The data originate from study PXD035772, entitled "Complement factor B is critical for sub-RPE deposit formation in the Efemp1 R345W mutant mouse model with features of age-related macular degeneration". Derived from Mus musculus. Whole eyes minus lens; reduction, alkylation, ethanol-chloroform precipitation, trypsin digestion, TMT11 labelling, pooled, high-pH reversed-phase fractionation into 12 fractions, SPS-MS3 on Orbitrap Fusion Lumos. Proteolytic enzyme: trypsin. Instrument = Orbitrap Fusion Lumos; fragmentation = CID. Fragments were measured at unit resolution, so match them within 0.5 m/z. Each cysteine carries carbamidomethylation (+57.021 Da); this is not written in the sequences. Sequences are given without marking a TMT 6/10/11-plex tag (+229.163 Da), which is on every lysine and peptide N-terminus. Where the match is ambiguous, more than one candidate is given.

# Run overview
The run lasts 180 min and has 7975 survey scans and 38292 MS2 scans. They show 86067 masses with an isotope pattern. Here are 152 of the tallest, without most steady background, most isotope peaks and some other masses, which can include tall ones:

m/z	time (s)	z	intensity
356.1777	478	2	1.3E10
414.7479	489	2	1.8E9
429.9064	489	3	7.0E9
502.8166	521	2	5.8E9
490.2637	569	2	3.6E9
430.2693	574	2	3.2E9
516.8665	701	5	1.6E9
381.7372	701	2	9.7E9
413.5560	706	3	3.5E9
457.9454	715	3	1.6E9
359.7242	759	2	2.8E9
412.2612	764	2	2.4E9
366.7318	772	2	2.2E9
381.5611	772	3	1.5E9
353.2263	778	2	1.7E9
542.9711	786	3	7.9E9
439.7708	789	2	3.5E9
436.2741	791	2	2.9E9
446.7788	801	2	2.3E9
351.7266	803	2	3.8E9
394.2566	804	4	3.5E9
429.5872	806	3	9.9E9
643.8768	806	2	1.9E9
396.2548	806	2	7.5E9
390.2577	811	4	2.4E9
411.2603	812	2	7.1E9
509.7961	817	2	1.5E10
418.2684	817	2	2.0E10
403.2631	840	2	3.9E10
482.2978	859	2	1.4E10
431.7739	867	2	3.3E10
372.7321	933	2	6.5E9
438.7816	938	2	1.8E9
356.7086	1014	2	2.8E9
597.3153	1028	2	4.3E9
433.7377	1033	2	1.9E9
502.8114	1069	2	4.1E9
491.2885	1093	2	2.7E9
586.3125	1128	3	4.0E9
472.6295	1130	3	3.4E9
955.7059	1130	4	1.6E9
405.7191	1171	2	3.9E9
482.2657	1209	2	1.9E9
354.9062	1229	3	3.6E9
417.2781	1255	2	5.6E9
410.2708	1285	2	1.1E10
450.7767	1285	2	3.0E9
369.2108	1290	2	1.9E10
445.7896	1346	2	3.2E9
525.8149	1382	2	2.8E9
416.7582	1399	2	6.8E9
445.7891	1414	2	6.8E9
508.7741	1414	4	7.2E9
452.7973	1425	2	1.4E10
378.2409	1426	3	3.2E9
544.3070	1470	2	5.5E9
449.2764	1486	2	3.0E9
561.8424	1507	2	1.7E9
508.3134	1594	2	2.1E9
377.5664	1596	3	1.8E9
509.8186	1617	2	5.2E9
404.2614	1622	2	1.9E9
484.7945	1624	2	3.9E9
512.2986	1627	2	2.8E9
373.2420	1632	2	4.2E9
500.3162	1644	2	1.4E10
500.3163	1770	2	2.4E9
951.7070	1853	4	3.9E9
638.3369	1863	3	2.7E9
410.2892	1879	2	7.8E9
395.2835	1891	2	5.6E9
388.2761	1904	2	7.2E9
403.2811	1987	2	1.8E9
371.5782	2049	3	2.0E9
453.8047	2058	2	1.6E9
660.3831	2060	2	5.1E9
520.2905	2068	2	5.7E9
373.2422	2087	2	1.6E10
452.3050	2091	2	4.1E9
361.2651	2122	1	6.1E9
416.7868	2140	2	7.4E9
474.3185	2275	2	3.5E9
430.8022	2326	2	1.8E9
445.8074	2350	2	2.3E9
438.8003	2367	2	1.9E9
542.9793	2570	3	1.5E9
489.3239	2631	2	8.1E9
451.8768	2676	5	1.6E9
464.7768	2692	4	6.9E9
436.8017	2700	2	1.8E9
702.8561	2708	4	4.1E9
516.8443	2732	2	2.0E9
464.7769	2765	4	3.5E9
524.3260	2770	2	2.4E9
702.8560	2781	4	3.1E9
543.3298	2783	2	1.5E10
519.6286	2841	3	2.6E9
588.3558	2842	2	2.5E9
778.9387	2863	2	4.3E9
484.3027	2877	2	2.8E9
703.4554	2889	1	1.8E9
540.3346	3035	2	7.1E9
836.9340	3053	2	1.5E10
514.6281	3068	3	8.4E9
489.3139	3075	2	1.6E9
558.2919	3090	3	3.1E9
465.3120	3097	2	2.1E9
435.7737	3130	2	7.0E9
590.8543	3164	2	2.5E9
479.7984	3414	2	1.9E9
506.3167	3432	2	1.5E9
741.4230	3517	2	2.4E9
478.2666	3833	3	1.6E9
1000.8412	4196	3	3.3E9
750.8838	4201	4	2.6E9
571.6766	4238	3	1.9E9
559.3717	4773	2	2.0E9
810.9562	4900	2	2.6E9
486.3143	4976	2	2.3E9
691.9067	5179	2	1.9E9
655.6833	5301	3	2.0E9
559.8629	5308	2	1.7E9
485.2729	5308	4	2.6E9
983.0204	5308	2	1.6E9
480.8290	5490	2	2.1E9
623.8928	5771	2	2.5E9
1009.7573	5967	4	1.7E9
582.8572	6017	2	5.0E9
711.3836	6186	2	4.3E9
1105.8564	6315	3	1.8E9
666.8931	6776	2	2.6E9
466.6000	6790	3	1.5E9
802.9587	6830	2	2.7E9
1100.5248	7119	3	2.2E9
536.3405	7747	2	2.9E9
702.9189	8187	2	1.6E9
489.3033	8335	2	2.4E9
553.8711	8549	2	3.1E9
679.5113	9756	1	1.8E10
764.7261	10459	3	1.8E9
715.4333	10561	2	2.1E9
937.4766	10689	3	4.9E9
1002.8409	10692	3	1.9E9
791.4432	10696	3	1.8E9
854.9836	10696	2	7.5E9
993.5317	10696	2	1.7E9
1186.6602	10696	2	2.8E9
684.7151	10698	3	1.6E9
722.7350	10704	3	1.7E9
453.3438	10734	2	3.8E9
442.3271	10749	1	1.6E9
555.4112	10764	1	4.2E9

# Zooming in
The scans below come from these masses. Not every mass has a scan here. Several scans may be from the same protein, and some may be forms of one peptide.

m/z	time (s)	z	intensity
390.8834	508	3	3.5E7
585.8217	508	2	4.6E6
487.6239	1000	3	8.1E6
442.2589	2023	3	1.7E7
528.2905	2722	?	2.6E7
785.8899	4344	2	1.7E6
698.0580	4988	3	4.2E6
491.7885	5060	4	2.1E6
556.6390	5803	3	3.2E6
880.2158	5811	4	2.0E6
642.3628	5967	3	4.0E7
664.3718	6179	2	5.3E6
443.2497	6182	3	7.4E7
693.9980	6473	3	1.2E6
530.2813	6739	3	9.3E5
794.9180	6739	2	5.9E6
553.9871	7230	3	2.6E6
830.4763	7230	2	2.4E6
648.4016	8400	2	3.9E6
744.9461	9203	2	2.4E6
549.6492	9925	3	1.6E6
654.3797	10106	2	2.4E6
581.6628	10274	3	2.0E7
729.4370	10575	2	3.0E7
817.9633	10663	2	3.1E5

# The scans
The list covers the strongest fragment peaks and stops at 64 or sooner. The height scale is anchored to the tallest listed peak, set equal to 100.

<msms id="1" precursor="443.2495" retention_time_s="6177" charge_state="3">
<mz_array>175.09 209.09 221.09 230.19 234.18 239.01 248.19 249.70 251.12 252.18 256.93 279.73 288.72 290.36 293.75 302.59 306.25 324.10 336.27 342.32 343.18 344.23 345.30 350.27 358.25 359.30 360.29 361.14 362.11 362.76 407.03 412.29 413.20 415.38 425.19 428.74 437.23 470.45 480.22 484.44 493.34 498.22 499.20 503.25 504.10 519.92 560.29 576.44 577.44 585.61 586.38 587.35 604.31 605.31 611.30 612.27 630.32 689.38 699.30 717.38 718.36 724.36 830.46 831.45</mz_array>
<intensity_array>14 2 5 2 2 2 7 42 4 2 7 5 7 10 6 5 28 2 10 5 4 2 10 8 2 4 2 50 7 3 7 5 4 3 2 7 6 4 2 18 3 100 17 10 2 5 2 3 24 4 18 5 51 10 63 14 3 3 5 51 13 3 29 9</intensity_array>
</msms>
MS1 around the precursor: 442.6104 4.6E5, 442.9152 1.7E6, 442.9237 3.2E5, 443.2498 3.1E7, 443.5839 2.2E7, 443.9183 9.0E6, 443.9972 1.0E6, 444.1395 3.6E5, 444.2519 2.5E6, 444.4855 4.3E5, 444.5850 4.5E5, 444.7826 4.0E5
Assignments: {"y1": 175.09, "y3": 361.14, "y4": 498.22, "y4^2": 249.70, "y5": 611.30, "y5^2": 306.25, "y6": 724.36, "y6^2": 362.76, "y8^2": 493.34, "b2": 503.25, "b3": 604.31, "b4": 717.38, "b4^2": 359.30, "b5": 830.46, "b6^2": 484.44, "b7^2": 519.92, "b8^2": 577.44, "b3-H2O": 586.38, "y3 13C": 362.11, "y4 13C": 499.20, "b2 13C": 504.10, "b3-H2O 13C": 587.35, "b3 13C": 605.31, "y5 13C": 612.27, "b4 13C": 718.36, "b5 13C": 831.45}
Rank 1: LCTILHADR (very strong, 99%)
Protein: Rod cGMP-specific 3',5'-cyclic phosphodiesterase subunit beta (Pde6b, P23440)

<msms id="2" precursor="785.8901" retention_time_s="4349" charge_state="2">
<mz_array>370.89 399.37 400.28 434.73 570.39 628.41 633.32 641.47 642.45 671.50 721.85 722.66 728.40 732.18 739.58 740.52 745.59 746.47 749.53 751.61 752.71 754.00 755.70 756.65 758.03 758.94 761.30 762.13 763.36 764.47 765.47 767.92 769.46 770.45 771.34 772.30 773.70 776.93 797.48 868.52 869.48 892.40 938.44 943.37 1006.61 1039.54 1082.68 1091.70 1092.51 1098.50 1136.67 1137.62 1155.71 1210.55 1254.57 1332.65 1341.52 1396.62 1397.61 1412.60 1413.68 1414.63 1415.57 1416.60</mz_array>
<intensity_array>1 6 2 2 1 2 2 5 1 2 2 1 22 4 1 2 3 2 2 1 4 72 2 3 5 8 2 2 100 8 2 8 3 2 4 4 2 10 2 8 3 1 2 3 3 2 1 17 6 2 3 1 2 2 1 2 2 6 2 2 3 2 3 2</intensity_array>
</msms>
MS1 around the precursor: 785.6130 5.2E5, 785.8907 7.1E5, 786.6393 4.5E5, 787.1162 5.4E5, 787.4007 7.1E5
Assignments: none
Rank 1: unknown

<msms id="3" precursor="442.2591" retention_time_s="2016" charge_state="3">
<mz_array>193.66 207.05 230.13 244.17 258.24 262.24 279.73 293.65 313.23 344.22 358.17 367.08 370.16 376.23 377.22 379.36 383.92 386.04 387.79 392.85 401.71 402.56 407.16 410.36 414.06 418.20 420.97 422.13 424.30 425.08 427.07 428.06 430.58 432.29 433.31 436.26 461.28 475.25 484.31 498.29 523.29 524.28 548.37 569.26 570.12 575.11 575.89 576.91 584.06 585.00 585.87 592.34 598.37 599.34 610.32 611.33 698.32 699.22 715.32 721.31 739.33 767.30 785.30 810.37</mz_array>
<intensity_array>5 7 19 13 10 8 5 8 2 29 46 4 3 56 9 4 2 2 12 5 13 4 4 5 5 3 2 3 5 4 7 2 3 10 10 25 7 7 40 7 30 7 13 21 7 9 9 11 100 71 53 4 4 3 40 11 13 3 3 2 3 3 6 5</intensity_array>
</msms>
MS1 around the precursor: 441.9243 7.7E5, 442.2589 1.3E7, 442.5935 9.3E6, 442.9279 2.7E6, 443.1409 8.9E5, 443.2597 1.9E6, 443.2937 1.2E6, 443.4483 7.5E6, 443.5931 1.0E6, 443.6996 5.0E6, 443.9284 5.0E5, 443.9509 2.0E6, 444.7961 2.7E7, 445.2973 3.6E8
Assignments: {"y1": 376.23, "y2": 523.29, "y2^2": 262.24, "y3": 610.32, "y4": 739.33, "y4^2": 370.16, "y5": 810.37, "b2^2": 258.24, "b3^2": 293.65, "b4": 715.32, "b5^2": 401.71, "b6^2": 475.25, "y3-H2O": 592.34, "b2-NH3": 498.29, "b3-NH3": 569.26, "precursor-H2O^3": 436.26, "y1 13C": 377.22, "y2 13C": 524.28, "b3-NH3 13C": 570.12, "y3 13C": 611.33}
Rank 1: REAESFK (very strong, 99%)
Protein: DnaJ homolog subfamily C member 7 (Dnajc7, Q9QYI3)

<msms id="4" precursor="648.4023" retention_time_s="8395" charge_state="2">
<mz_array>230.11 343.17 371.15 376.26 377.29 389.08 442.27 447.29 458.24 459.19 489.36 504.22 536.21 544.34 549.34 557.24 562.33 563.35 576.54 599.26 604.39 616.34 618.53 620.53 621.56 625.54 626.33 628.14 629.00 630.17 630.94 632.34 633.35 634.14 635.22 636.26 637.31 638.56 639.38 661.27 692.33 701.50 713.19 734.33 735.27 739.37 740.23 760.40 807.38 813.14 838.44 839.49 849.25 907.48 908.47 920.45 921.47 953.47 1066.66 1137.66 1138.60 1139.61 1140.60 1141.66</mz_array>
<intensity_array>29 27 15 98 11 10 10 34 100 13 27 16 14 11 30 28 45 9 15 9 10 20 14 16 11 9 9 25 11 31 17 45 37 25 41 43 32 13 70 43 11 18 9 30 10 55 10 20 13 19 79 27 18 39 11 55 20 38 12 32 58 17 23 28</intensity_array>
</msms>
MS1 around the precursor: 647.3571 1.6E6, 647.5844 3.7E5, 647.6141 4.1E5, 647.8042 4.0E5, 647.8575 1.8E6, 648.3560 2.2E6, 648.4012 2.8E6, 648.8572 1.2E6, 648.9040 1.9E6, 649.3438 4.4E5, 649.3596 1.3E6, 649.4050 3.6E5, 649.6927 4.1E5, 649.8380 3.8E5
Assignments: {"y1": 376.26, "y2": 489.36, "y4": 739.37, "y5": 838.44, "y6": 953.47, "b1": 343.17, "b2": 458.24, "b3": 557.24, "b5": 807.38, "b6": 920.45, "b4-H2O": 626.33, "a4": 616.34, "precursor-H2O^2": 639.38, "y1 13C": 377.29, "b2 13C": 459.19, "y4 13C": 740.23, "y5 13C": 839.49, "b6 13C": 921.47}
Rank 1: LDVSYIK (strong, 90%)
Protein: Tyrosine-protein phosphatase non-receptor type 13 (Ptpn13, Q64512)

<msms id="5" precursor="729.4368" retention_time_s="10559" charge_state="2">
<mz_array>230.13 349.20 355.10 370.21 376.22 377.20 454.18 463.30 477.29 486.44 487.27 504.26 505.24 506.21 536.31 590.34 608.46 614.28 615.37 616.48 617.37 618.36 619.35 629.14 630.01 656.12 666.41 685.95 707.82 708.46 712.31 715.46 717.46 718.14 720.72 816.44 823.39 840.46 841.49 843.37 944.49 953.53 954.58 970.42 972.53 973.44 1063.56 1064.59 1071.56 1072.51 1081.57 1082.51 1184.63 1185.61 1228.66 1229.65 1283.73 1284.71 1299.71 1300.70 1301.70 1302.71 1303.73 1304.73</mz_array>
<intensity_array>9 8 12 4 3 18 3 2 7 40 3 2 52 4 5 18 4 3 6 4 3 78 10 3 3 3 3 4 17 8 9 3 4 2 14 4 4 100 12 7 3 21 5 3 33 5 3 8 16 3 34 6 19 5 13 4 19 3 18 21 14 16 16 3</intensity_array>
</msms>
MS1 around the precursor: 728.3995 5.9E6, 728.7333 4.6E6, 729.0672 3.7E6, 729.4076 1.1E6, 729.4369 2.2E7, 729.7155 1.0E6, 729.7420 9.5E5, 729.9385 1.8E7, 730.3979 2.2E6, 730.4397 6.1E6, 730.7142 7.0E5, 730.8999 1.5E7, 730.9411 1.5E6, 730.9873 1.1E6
Assignments: {"y4": 486.44, "y5": 615.37, "y7": 840.46, "y8": 953.53, "y9": 1081.57, "b1": 377.20, "b2": 505.24, "b3": 618.36, "b4": 715.46, "b5": 843.37, "b6": 972.53, "b7": 1071.56, "b8": 1184.63, "b9": 1283.73, "y3-NH3": 370.21, "y7-NH3": 823.39, "y9-H2O": 1063.56, "y9-NH3": 1064.59, "a1": 349.20, "a3": 590.34, "a6": 944.49, "precursor-H2O^2": 720.72, "b2 13C": 506.21, "b3 13C": 619.35, "y7 13C": 841.49, "b6 13C": 973.44, "b7 13C": 1072.51, "y9 13C": 1082.51, "b8 13C": 1185.61, "b9 13C": 1284.71}
Rank 1: FQIPQEVLVR (very strong, 99%)
Protein: Rod cGMP-specific 3',5'-cyclic phosphodiesterase subunit beta (Pde6b, P23440)

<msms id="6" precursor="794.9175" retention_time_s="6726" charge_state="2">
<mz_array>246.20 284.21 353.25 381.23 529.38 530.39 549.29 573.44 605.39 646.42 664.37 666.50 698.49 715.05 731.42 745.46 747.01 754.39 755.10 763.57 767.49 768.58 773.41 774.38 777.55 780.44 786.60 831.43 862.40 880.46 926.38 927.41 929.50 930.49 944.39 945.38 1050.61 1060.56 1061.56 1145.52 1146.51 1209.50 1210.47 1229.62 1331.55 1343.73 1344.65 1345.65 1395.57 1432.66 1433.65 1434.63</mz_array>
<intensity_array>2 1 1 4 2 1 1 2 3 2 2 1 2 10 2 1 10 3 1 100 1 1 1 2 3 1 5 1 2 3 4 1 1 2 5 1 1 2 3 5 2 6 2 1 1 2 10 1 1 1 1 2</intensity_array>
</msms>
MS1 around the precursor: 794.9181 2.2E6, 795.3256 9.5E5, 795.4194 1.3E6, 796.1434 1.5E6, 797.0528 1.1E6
Assignments: {"y2": 246.20, "b3": 529.38}
Rank 1: GNQPFGVGLEDAR (strong, 90%)
Protein: Thrombospondin-2 (Thbs2, Q03350)

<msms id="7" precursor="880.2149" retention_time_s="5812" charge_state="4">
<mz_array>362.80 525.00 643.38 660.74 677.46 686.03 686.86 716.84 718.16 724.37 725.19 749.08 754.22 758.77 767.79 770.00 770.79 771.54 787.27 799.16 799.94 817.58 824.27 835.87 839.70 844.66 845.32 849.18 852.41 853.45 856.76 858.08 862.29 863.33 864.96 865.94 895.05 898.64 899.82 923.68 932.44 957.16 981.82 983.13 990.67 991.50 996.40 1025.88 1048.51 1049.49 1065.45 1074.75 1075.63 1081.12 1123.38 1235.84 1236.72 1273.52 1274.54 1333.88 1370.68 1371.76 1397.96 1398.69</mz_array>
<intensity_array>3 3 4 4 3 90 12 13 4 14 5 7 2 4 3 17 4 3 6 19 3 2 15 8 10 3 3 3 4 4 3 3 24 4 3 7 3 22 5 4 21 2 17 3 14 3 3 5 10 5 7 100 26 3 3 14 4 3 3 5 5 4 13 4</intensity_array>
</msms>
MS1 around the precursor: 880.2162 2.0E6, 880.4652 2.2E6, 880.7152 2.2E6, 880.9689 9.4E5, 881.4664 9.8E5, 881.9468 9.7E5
Assignments: {"y8": 724.37, "y9": 852.41, "y11": 1048.51, "y13": 1273.52, "y14": 1370.68, "y14^2": 686.03, "y16^2": 770.00, "b17^2": 990.67, "b19^2": 1074.75, "b22^2": 1235.84, "b22^3": 824.27, "b25^2": 1397.96, "b25^3": 932.44, "b19-H3PO4^2": 1025.88, "b19^3 or b20-H3PO4^3": 716.84, "y8 13C": 725.19, "y11 13C": 1049.49, "y13 13C": 1274.54, "y14 13C": 1371.76}
Rank 1: RANSVQAARPAPAPVPS[Phospho]PAPPQPVQPGPPGGSR (moderate, 65%); alternatively RANS[Phospho]VQAARPAPAPVPSPAPPQPVQPGPPGGSR (very weak, 15%)
Protein: Rabphilin-3A (Rph3a, P47708), if the peptide is right

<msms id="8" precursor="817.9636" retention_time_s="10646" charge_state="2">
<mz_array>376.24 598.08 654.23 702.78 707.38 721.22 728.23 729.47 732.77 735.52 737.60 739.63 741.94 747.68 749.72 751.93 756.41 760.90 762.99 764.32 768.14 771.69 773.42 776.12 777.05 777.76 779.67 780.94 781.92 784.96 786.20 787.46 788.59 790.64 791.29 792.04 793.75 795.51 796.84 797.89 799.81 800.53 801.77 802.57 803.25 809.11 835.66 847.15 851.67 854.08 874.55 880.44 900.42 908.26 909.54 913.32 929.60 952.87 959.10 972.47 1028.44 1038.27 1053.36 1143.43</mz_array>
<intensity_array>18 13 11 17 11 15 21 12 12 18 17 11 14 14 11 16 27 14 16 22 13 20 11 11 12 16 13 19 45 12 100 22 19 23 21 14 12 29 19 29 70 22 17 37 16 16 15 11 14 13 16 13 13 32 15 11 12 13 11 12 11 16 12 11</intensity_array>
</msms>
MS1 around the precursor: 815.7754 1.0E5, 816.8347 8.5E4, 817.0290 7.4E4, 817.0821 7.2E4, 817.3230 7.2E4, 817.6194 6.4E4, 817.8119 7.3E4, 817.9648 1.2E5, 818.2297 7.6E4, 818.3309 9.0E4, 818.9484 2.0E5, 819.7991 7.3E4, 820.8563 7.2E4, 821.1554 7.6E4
Assignments: {"y1": 376.24, "y4": 737.60, "b4": 735.52, "b5-H2O": 880.44, "precursor-H2O^2": 809.11}
Rank 1: ETFQYTLFK (strong, 90%)
Protein: Protein arginine N-methyltransferase 9 (Prmt9, Q3U3W5)

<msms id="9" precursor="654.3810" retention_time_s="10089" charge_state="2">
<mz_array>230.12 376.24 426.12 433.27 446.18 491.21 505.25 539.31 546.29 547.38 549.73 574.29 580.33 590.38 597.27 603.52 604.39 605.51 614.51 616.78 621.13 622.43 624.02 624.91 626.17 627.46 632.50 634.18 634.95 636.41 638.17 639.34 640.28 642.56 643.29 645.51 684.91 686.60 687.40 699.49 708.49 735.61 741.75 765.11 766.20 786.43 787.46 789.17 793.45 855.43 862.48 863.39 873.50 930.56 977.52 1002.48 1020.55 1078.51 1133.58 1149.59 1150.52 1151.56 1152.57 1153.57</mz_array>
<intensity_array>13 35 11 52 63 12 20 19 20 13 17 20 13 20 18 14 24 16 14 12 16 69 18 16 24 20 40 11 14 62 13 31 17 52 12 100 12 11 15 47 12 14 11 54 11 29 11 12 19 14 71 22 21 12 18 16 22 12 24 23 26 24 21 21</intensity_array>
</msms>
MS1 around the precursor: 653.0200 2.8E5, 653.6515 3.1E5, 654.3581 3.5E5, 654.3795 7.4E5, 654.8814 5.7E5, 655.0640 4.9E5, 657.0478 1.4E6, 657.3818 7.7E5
Assignments: {"y7": 862.48, "y8": 977.52, "b2": 446.18, "b3": 574.29, "b4": 687.40, "b5": 786.43, "b6": 873.50, "b7": 1020.55, "b8": 1133.58, "y4-NH3": 505.25, "b6-H2O": 855.43, "b7-H2O": 1002.48, "a3": 546.29, "precursor-H2O^2": 645.51, "b5 13C": 787.46, "y7 13C": 863.39}
Rank 1: TDQLVSFLR (strong, 95%)
Protein: Serine/threonine-protein phosphatase 6 regulatory subunit 1 (Ppp6r1, Q7TSI3)

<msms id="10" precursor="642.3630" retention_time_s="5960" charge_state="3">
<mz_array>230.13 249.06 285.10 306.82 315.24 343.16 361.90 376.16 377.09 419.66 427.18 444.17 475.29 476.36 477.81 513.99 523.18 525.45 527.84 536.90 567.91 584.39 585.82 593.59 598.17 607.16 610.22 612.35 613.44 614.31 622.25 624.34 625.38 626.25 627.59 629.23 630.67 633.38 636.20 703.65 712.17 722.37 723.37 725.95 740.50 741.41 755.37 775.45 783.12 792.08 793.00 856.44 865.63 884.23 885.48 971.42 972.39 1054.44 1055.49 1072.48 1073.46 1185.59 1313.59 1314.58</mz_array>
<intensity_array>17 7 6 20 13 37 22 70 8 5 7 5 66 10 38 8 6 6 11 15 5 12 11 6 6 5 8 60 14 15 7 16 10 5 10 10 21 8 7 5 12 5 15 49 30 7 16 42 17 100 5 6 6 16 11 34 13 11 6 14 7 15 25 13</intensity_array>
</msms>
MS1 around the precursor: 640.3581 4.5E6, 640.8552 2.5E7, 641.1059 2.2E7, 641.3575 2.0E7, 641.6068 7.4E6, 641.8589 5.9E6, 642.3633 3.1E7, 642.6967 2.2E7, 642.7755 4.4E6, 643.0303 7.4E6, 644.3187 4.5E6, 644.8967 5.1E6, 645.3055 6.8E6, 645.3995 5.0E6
Assignments: {"y1": 376.16, "y2": 475.29, "y3": 612.35, "y3^2": 306.82, "y4": 740.50, "y5^2": 427.18, "y6^2": 477.81, "y8^2": 585.82, "y12^2": 792.08, "b1": 343.16, "b5": 755.37, "b6": 856.44, "b7": 971.42, "b8": 1072.48, "b8^2": 536.90, "b9": 1185.59, "b10": 1313.59, "b11^2": 725.95, "b12^2": 775.45, "y4-H2O": 722.37, "y4-NH3": 723.37, "b6-H2O^2": 419.66, "b8-H2O": 1054.44, "b8-H2O^2": 527.84, "b9-H2O^2": 584.39, "a1": 315.24, "y1 13C": 377.09, "y2 13C": 476.36, "y3 13C": 613.44, "y4 13C": 741.41, "b7 13C": 972.39, "b8-H2O 13C": 1055.49, "b8 13C": 1073.46, "b10 13C": 1314.58}
Rank 1: IPGEETDTIQHVK (very strong, 99%)
Protein: Carnitine O-palmitoyltransferase 1, liver isoform (Cpt1a, P97742)

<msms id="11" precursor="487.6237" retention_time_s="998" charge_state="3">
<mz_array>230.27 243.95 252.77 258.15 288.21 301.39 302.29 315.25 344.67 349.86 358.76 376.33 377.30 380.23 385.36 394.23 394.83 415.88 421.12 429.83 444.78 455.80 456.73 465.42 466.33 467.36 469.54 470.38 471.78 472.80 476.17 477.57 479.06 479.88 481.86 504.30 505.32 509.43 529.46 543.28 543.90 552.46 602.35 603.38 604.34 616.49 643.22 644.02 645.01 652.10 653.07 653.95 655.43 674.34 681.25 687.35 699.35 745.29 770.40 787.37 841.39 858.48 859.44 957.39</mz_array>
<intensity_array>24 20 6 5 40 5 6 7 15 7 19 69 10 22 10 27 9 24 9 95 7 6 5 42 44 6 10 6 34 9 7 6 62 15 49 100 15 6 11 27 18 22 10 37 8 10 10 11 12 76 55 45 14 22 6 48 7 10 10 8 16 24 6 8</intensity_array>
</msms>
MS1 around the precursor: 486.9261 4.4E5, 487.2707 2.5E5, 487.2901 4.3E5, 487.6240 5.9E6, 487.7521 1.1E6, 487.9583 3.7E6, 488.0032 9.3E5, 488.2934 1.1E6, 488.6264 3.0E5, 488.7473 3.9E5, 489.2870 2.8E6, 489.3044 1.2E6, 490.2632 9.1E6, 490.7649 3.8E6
Assignments: {"y1": 376.33, "y2": 504.30, "y2^2": 252.77, "y3": 603.38, "y3^2": 302.29, "y4": 674.34, "b2^2": 258.15, "b3^2": 315.25, "b4^2": 358.76, "b5": 787.37, "b5^2": 394.23, "b6": 858.48, "b6^2": 429.83, "b7": 957.39, "b7^2": 479.06, "b8^2": 543.28, "y8-H2O^2": 529.46, "b4-NH3": 699.35, "b4-H2O^2": 349.86, "b5-NH3": 770.40, "b5-H2O^2": 385.36, "precursor-H2O^3": 481.86, "y1 13C": 377.30, "y2 13C": 505.32, "y3 13C": 604.34, "b6 13C": 859.44}
Rank 1: RENSAAVQK (very strong, 99%)
Protein: Guanylate-binding protein 5 (Gbp5, Q8CFB4)

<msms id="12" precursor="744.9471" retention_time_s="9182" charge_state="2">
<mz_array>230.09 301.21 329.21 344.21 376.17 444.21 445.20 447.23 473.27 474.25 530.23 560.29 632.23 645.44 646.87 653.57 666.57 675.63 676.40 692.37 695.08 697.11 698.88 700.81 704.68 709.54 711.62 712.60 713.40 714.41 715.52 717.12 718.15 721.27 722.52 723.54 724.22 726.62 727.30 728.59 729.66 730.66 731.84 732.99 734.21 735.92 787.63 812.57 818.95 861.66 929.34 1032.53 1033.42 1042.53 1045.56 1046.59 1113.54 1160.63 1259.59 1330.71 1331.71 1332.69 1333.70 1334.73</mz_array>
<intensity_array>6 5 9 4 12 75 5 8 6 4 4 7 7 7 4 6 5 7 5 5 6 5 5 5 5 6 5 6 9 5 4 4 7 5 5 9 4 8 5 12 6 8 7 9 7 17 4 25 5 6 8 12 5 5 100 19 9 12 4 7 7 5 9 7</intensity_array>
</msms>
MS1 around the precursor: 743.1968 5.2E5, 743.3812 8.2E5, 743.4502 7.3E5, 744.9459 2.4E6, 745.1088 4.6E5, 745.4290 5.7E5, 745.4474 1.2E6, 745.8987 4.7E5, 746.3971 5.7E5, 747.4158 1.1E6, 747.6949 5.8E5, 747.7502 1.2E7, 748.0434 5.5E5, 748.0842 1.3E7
Assignments: {"y1": 376.17, "y2": 447.23, "y3": 560.29, "y8": 1045.56, "y9": 1160.63, "b1": 329.21, "b2": 444.21, "b7": 929.34, "b8": 1042.53, "b9": 1113.54, "a1": 301.21, "a5": 713.40, "precursor-H2O^2": 735.92, "b2 13C": 445.20, "y8 13C": 1046.59}
Rank 1: VDPSLGMIAK (moderate, 70%)
Protein: Carnitine O-palmitoyltransferase 1, liver isoform (Cpt1a, P97742), if the peptide is right

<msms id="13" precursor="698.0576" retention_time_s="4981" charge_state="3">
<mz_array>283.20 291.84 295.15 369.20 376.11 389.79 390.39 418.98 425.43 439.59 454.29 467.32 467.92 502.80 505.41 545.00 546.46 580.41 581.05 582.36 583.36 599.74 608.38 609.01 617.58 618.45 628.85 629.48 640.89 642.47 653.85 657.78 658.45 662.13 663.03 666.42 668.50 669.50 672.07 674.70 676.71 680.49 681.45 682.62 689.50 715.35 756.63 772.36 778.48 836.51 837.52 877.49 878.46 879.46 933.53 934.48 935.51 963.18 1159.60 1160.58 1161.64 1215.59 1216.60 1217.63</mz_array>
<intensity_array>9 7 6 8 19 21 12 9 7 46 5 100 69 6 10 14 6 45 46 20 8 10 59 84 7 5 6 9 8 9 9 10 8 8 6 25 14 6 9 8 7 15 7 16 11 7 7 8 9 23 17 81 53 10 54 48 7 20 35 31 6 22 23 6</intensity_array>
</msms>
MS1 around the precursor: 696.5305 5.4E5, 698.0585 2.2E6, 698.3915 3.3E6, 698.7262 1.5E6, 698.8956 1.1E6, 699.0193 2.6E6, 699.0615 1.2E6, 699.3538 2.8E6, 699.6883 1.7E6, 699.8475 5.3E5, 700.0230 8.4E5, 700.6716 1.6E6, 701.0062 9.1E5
Assignments: {"y2": 505.41, "y5": 836.51, "y5^2": 418.98, "y6": 933.53, "y6^2": 467.32, "y7^2": 502.80, "y9": 1215.59, "y9^2": 608.38, "y10^2": 657.78, "b2": 454.29, "b3": 582.36, "b3^2": 291.84, "b5": 778.48, "b5^2": 389.79, "b6": 877.49, "b6^2": 439.59, "b8^2": 545.00, "b9": 1159.60, "b9^2": 580.41, "b10^2": 628.85, "y3 or b11-H2O^2": 668.50, "b3 13C": 583.36, "b6 13C": 878.46, "b9 13C": 1160.58}
Rank 1: SHQPVVPNAPPAYEK (very strong, 99%)
Protein: Melan-A (Mlana, Q2TA50)

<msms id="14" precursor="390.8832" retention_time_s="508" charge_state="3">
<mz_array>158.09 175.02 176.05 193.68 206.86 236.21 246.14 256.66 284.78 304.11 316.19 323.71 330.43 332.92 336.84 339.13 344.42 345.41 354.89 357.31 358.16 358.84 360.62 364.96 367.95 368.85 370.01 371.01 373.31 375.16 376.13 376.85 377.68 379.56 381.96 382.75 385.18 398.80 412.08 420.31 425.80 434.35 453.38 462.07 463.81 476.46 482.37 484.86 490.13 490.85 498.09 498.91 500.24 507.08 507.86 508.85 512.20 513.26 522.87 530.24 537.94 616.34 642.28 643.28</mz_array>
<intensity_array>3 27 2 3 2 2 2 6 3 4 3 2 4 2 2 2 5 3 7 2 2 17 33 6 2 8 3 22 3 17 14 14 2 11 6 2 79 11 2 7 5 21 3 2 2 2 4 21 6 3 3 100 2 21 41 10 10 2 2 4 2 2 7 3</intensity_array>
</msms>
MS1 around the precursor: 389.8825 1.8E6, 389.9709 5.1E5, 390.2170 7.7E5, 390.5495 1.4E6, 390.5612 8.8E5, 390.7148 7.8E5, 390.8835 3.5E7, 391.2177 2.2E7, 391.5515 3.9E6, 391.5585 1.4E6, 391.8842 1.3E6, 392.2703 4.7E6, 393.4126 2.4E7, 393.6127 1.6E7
Assignments: {"y1": 175.02, "y2": 304.11, "y3": 375.16, "y4": 512.20, "b4^2": 398.80, "b5^2": 434.35, "b6^2": 498.91, "precursor-H2O^3": 385.18, "y4 13C": 513.26}
Rank 1: RLCHAER (very strong, 99%)
Protein: Cytoplasmic FMR1-interacting protein 2 (Cyfip2, Q5SQX6) (or a close relative)

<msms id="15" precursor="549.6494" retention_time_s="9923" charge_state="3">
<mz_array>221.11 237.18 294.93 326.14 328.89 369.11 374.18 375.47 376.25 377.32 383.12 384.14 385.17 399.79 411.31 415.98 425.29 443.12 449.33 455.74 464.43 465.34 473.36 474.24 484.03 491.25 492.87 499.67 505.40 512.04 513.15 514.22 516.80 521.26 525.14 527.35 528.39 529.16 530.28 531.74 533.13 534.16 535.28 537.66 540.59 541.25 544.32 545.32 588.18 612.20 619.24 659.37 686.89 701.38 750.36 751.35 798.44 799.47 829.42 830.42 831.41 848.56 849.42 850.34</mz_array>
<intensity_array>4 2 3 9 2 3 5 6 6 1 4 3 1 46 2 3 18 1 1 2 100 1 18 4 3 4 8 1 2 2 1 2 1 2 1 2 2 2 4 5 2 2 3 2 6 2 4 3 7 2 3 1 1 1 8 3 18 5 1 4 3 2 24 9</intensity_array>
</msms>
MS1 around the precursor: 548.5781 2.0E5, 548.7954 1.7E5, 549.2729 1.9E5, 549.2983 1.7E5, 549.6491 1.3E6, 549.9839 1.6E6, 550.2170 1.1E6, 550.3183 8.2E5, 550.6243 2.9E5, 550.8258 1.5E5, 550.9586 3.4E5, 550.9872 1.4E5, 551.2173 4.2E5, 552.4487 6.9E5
Assignments: {"y2": 473.36, "y5": 798.44, "y5^2": 399.79, "b2": 491.25, "b3": 619.24, "b4": 750.36, "b5": 849.42, "b5^2": 425.29, "b7^2": 530.28, "b6-H2O^2": 464.43, "b4 13C": 751.35, "y5 13C": 799.47, "b5 13C": 850.34}
Rank 1: NFQMVPLDPK (very strong, 99%)
Protein: Thrombospondin-2 (Thbs2, Q03350)

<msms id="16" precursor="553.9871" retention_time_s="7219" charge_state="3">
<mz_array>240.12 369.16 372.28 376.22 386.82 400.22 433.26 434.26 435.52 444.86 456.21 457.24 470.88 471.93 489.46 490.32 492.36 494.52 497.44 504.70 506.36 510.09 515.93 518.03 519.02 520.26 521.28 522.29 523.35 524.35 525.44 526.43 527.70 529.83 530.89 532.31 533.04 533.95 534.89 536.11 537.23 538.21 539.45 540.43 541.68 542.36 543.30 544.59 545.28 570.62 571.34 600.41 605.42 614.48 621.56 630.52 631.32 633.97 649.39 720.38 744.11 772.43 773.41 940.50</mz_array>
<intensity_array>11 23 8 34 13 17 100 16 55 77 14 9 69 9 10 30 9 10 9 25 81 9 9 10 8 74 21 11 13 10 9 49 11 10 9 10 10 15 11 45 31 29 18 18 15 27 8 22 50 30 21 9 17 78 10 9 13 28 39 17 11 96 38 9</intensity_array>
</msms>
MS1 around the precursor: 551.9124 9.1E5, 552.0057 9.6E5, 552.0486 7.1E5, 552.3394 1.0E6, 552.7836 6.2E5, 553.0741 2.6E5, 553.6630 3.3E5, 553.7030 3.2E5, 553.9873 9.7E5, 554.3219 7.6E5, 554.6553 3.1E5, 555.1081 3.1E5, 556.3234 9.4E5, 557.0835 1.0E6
Assignments: {"y1": 376.22, "y2": 433.26, "y3": 520.26, "y4": 649.39, "y5": 720.38, "y7^2": 444.86, "b2": 490.32, "b5": 772.43, "b6^2": 435.52, "b7": 940.50, "b7^2": 470.88, "b8^2": 506.36, "b9^2": 570.62, "b10^2": 614.48, "y4-H2O": 631.32, "b8-H2O^2": 497.44, "b10-H2O^2": 605.42, "b11-H2O^2": 633.97, "y2 13C": 434.26, "y3 13C": 521.28, "b5 13C": 773.41}
Rank 1: LFPGQPAAESGK (very strong, 99%)
Protein: Tyrosine-protein phosphatase non-receptor type 13 (Ptpn13, Q64512)

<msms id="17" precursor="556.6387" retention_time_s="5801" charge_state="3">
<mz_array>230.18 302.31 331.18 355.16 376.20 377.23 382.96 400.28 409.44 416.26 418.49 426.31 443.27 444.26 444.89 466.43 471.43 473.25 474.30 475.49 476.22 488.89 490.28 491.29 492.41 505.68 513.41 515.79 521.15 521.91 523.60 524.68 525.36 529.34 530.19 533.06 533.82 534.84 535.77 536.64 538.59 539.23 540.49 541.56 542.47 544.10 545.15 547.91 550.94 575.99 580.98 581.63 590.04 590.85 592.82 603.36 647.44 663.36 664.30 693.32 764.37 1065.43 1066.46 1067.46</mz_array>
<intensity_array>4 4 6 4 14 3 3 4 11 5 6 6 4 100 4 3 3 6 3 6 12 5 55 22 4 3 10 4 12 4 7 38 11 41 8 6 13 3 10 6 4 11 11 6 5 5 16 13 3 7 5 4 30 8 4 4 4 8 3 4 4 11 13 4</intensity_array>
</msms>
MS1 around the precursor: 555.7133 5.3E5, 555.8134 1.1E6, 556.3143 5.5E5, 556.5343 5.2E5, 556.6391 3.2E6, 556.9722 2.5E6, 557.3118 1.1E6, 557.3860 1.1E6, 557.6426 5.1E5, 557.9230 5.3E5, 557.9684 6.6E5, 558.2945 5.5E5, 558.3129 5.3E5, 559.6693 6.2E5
Assignments: {"y1": 376.20, "y2": 490.28, "y3": 603.36, "b4": 663.36, "b5": 764.37, "b7^2": 476.22, "b8": 1065.43, "b9^2": 590.04, "y2-NH3": 473.25, "b6-H2O^2": 409.44, "b8-H2O^2": 524.68, "y1 13C": 377.23, "y2 13C": 491.29, "b4 13C": 664.30}
Rank 1: QTGFTADDINK (very strong, 99%)
Protein: Heat shock 70 kDa protein 14 (Hspa14, Q99M31)

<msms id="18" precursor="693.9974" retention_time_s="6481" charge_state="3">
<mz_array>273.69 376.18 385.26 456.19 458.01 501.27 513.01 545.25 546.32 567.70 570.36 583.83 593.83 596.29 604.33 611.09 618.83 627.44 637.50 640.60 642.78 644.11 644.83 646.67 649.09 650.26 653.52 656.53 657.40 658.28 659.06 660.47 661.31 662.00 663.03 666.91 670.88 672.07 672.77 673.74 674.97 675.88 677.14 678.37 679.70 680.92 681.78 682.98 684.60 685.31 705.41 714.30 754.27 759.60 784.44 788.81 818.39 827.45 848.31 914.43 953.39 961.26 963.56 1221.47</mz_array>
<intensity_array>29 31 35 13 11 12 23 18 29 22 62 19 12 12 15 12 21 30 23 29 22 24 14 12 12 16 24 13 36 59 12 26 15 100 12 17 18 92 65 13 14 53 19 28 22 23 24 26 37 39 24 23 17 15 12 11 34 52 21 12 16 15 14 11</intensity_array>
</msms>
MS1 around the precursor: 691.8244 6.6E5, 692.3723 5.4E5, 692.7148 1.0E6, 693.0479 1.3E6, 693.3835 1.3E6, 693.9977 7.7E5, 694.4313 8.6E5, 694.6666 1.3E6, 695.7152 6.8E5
Assignments: {"y3": 385.26, "y4": 545.25, "y5": 660.47, "y9^2": 583.83, "y10^2": 627.44, "b3": 501.27, "b5": 657.40, "b6": 714.30, "b7": 827.45, "b8": 914.43, "b8^2": 458.01, "b10": 1221.47, "b14^2": 848.31, "b16^2": 953.39, "b13-H2O^2": 759.60}
Rank 1: DGVGVGISCM[Oxidation]AQDCPLR (very strong, 99%)
Protein: E3 ubiquitin-protein ligase ARIH2 (Arih2, Q9Z1K6)

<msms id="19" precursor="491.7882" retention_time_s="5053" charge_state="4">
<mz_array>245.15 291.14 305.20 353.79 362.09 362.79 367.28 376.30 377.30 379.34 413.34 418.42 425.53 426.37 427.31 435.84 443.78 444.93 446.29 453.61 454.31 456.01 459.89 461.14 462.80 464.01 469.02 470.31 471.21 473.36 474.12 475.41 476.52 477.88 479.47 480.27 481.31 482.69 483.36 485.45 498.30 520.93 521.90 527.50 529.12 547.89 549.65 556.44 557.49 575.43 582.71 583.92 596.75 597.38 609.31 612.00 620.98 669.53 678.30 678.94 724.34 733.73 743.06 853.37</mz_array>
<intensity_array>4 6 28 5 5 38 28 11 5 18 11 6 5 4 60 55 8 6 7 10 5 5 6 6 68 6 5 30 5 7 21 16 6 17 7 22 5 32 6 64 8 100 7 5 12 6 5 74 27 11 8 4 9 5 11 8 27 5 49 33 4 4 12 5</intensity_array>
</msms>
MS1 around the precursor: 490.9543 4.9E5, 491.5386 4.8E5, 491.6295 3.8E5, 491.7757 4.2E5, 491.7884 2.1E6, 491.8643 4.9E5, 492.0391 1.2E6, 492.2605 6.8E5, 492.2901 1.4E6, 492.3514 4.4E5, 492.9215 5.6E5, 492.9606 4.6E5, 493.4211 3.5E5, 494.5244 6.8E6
Assignments: {"y1": 376.30, "y2": 473.36, "y4^2": 379.34, "y5^2": 435.84, "y6^2": 485.45, "y7^2": 520.93, "y8^2": 556.44, "y9^2": 620.98, "y10^2": 678.30, "y11^2": 743.06, "b1": 367.28, "b2": 480.27, "b3": 609.31, "b3^2": 305.20, "b4": 724.34, "b4^2": 362.79, "b5": 853.37, "b5^2": 427.31, "b6^2": 462.80, "y9-H2O^2": 612.00, "b7^2 or b11^3": 498.30, "b2 13C": 481.31}
Rank 1: HIEDEAAVLQRPK (very strong, 99%)
Protein: Protein arginine N-methyltransferase 9 (Prmt9, Q3U3W5)

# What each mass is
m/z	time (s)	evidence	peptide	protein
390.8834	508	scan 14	RLCHAER	Cyfip2 (or a close relative)
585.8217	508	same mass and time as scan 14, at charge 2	RLCHAER	Cyfip2 (or a close relative)
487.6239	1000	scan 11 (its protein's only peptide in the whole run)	RENSAAVQK	Gbp5 (rests on one peptide)
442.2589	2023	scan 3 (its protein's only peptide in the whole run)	REAESFK	Dnajc7 (rests on one peptide)
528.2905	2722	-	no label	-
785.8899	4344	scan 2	no label	-
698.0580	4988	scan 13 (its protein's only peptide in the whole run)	SHQPVVPNAPPAYEK	Mlana (rests on one peptide)
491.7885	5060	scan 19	HIEDEAAVLQRPK	Prmt9
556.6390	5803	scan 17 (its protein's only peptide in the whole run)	QTGFTADDINK	Hspa14 (rests on one peptide)
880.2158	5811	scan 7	RANSVQAARPAPAPVPS[Phospho]PAPPQPVQPGPPGGSR (uncertain)	Rph3a, if the peptide is right
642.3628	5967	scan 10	IPGEETDTIQHVK	Cpt1a
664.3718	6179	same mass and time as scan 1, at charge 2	LCTILHADR	Pde6b
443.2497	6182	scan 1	LCTILHADR	Pde6b
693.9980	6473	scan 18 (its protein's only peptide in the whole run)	DGVGVGISCM[Oxidation]AQDCPLR	Arih2 (rests on one peptide)
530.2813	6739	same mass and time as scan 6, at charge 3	GNQPFGVGLEDAR	Thbs2
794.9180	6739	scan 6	GNQPFGVGLEDAR	Thbs2
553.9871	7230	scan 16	LFPGQPAAESGK	Ptpn13
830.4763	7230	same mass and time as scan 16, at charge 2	LFPGQPAAESGK	Ptpn13
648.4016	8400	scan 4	LDVSYIK	Ptpn13
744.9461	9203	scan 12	VDPSLGMIAK (uncertain)	Cpt1a, if the peptide is right
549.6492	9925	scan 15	NFQMVPLDPK	Thbs2
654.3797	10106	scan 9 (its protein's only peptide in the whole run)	TDQLVSFLR	Ppp6r1 (rests on one peptide)
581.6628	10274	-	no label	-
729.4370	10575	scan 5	FQIPQEVLVR	Pde6b
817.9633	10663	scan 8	ETFQYTLFK	Prmt9

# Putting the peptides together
- Scans 1 and 5: 2 peptides of Rod cGMP-specific 3',5'-cyclic phosphodiesterase subunit beta (Pde6b, P23440). These scans cover residues 83-91 and 533-542 of its 856 residues.
- Scans 4 and 16: 2 peptides of Tyrosine-protein phosphatase non-receptor type 13 (Ptpn13, Q64512). These scans cover residues 731-737 and 1526-1537 of its 2453 residues.
- Scans 6 and 15: 2 peptides of Thrombospondin-2 (Thbs2, Q03350). These scans cover residues 628-640 and 961-970 of its 1172 residues.
- Scans 8 and 19: 2 peptides of Protein arginine N-methyltransferase 9 (Prmt9, Q3U3W5). These scans cover residues 64-72 and 640-652 of its 846 residues.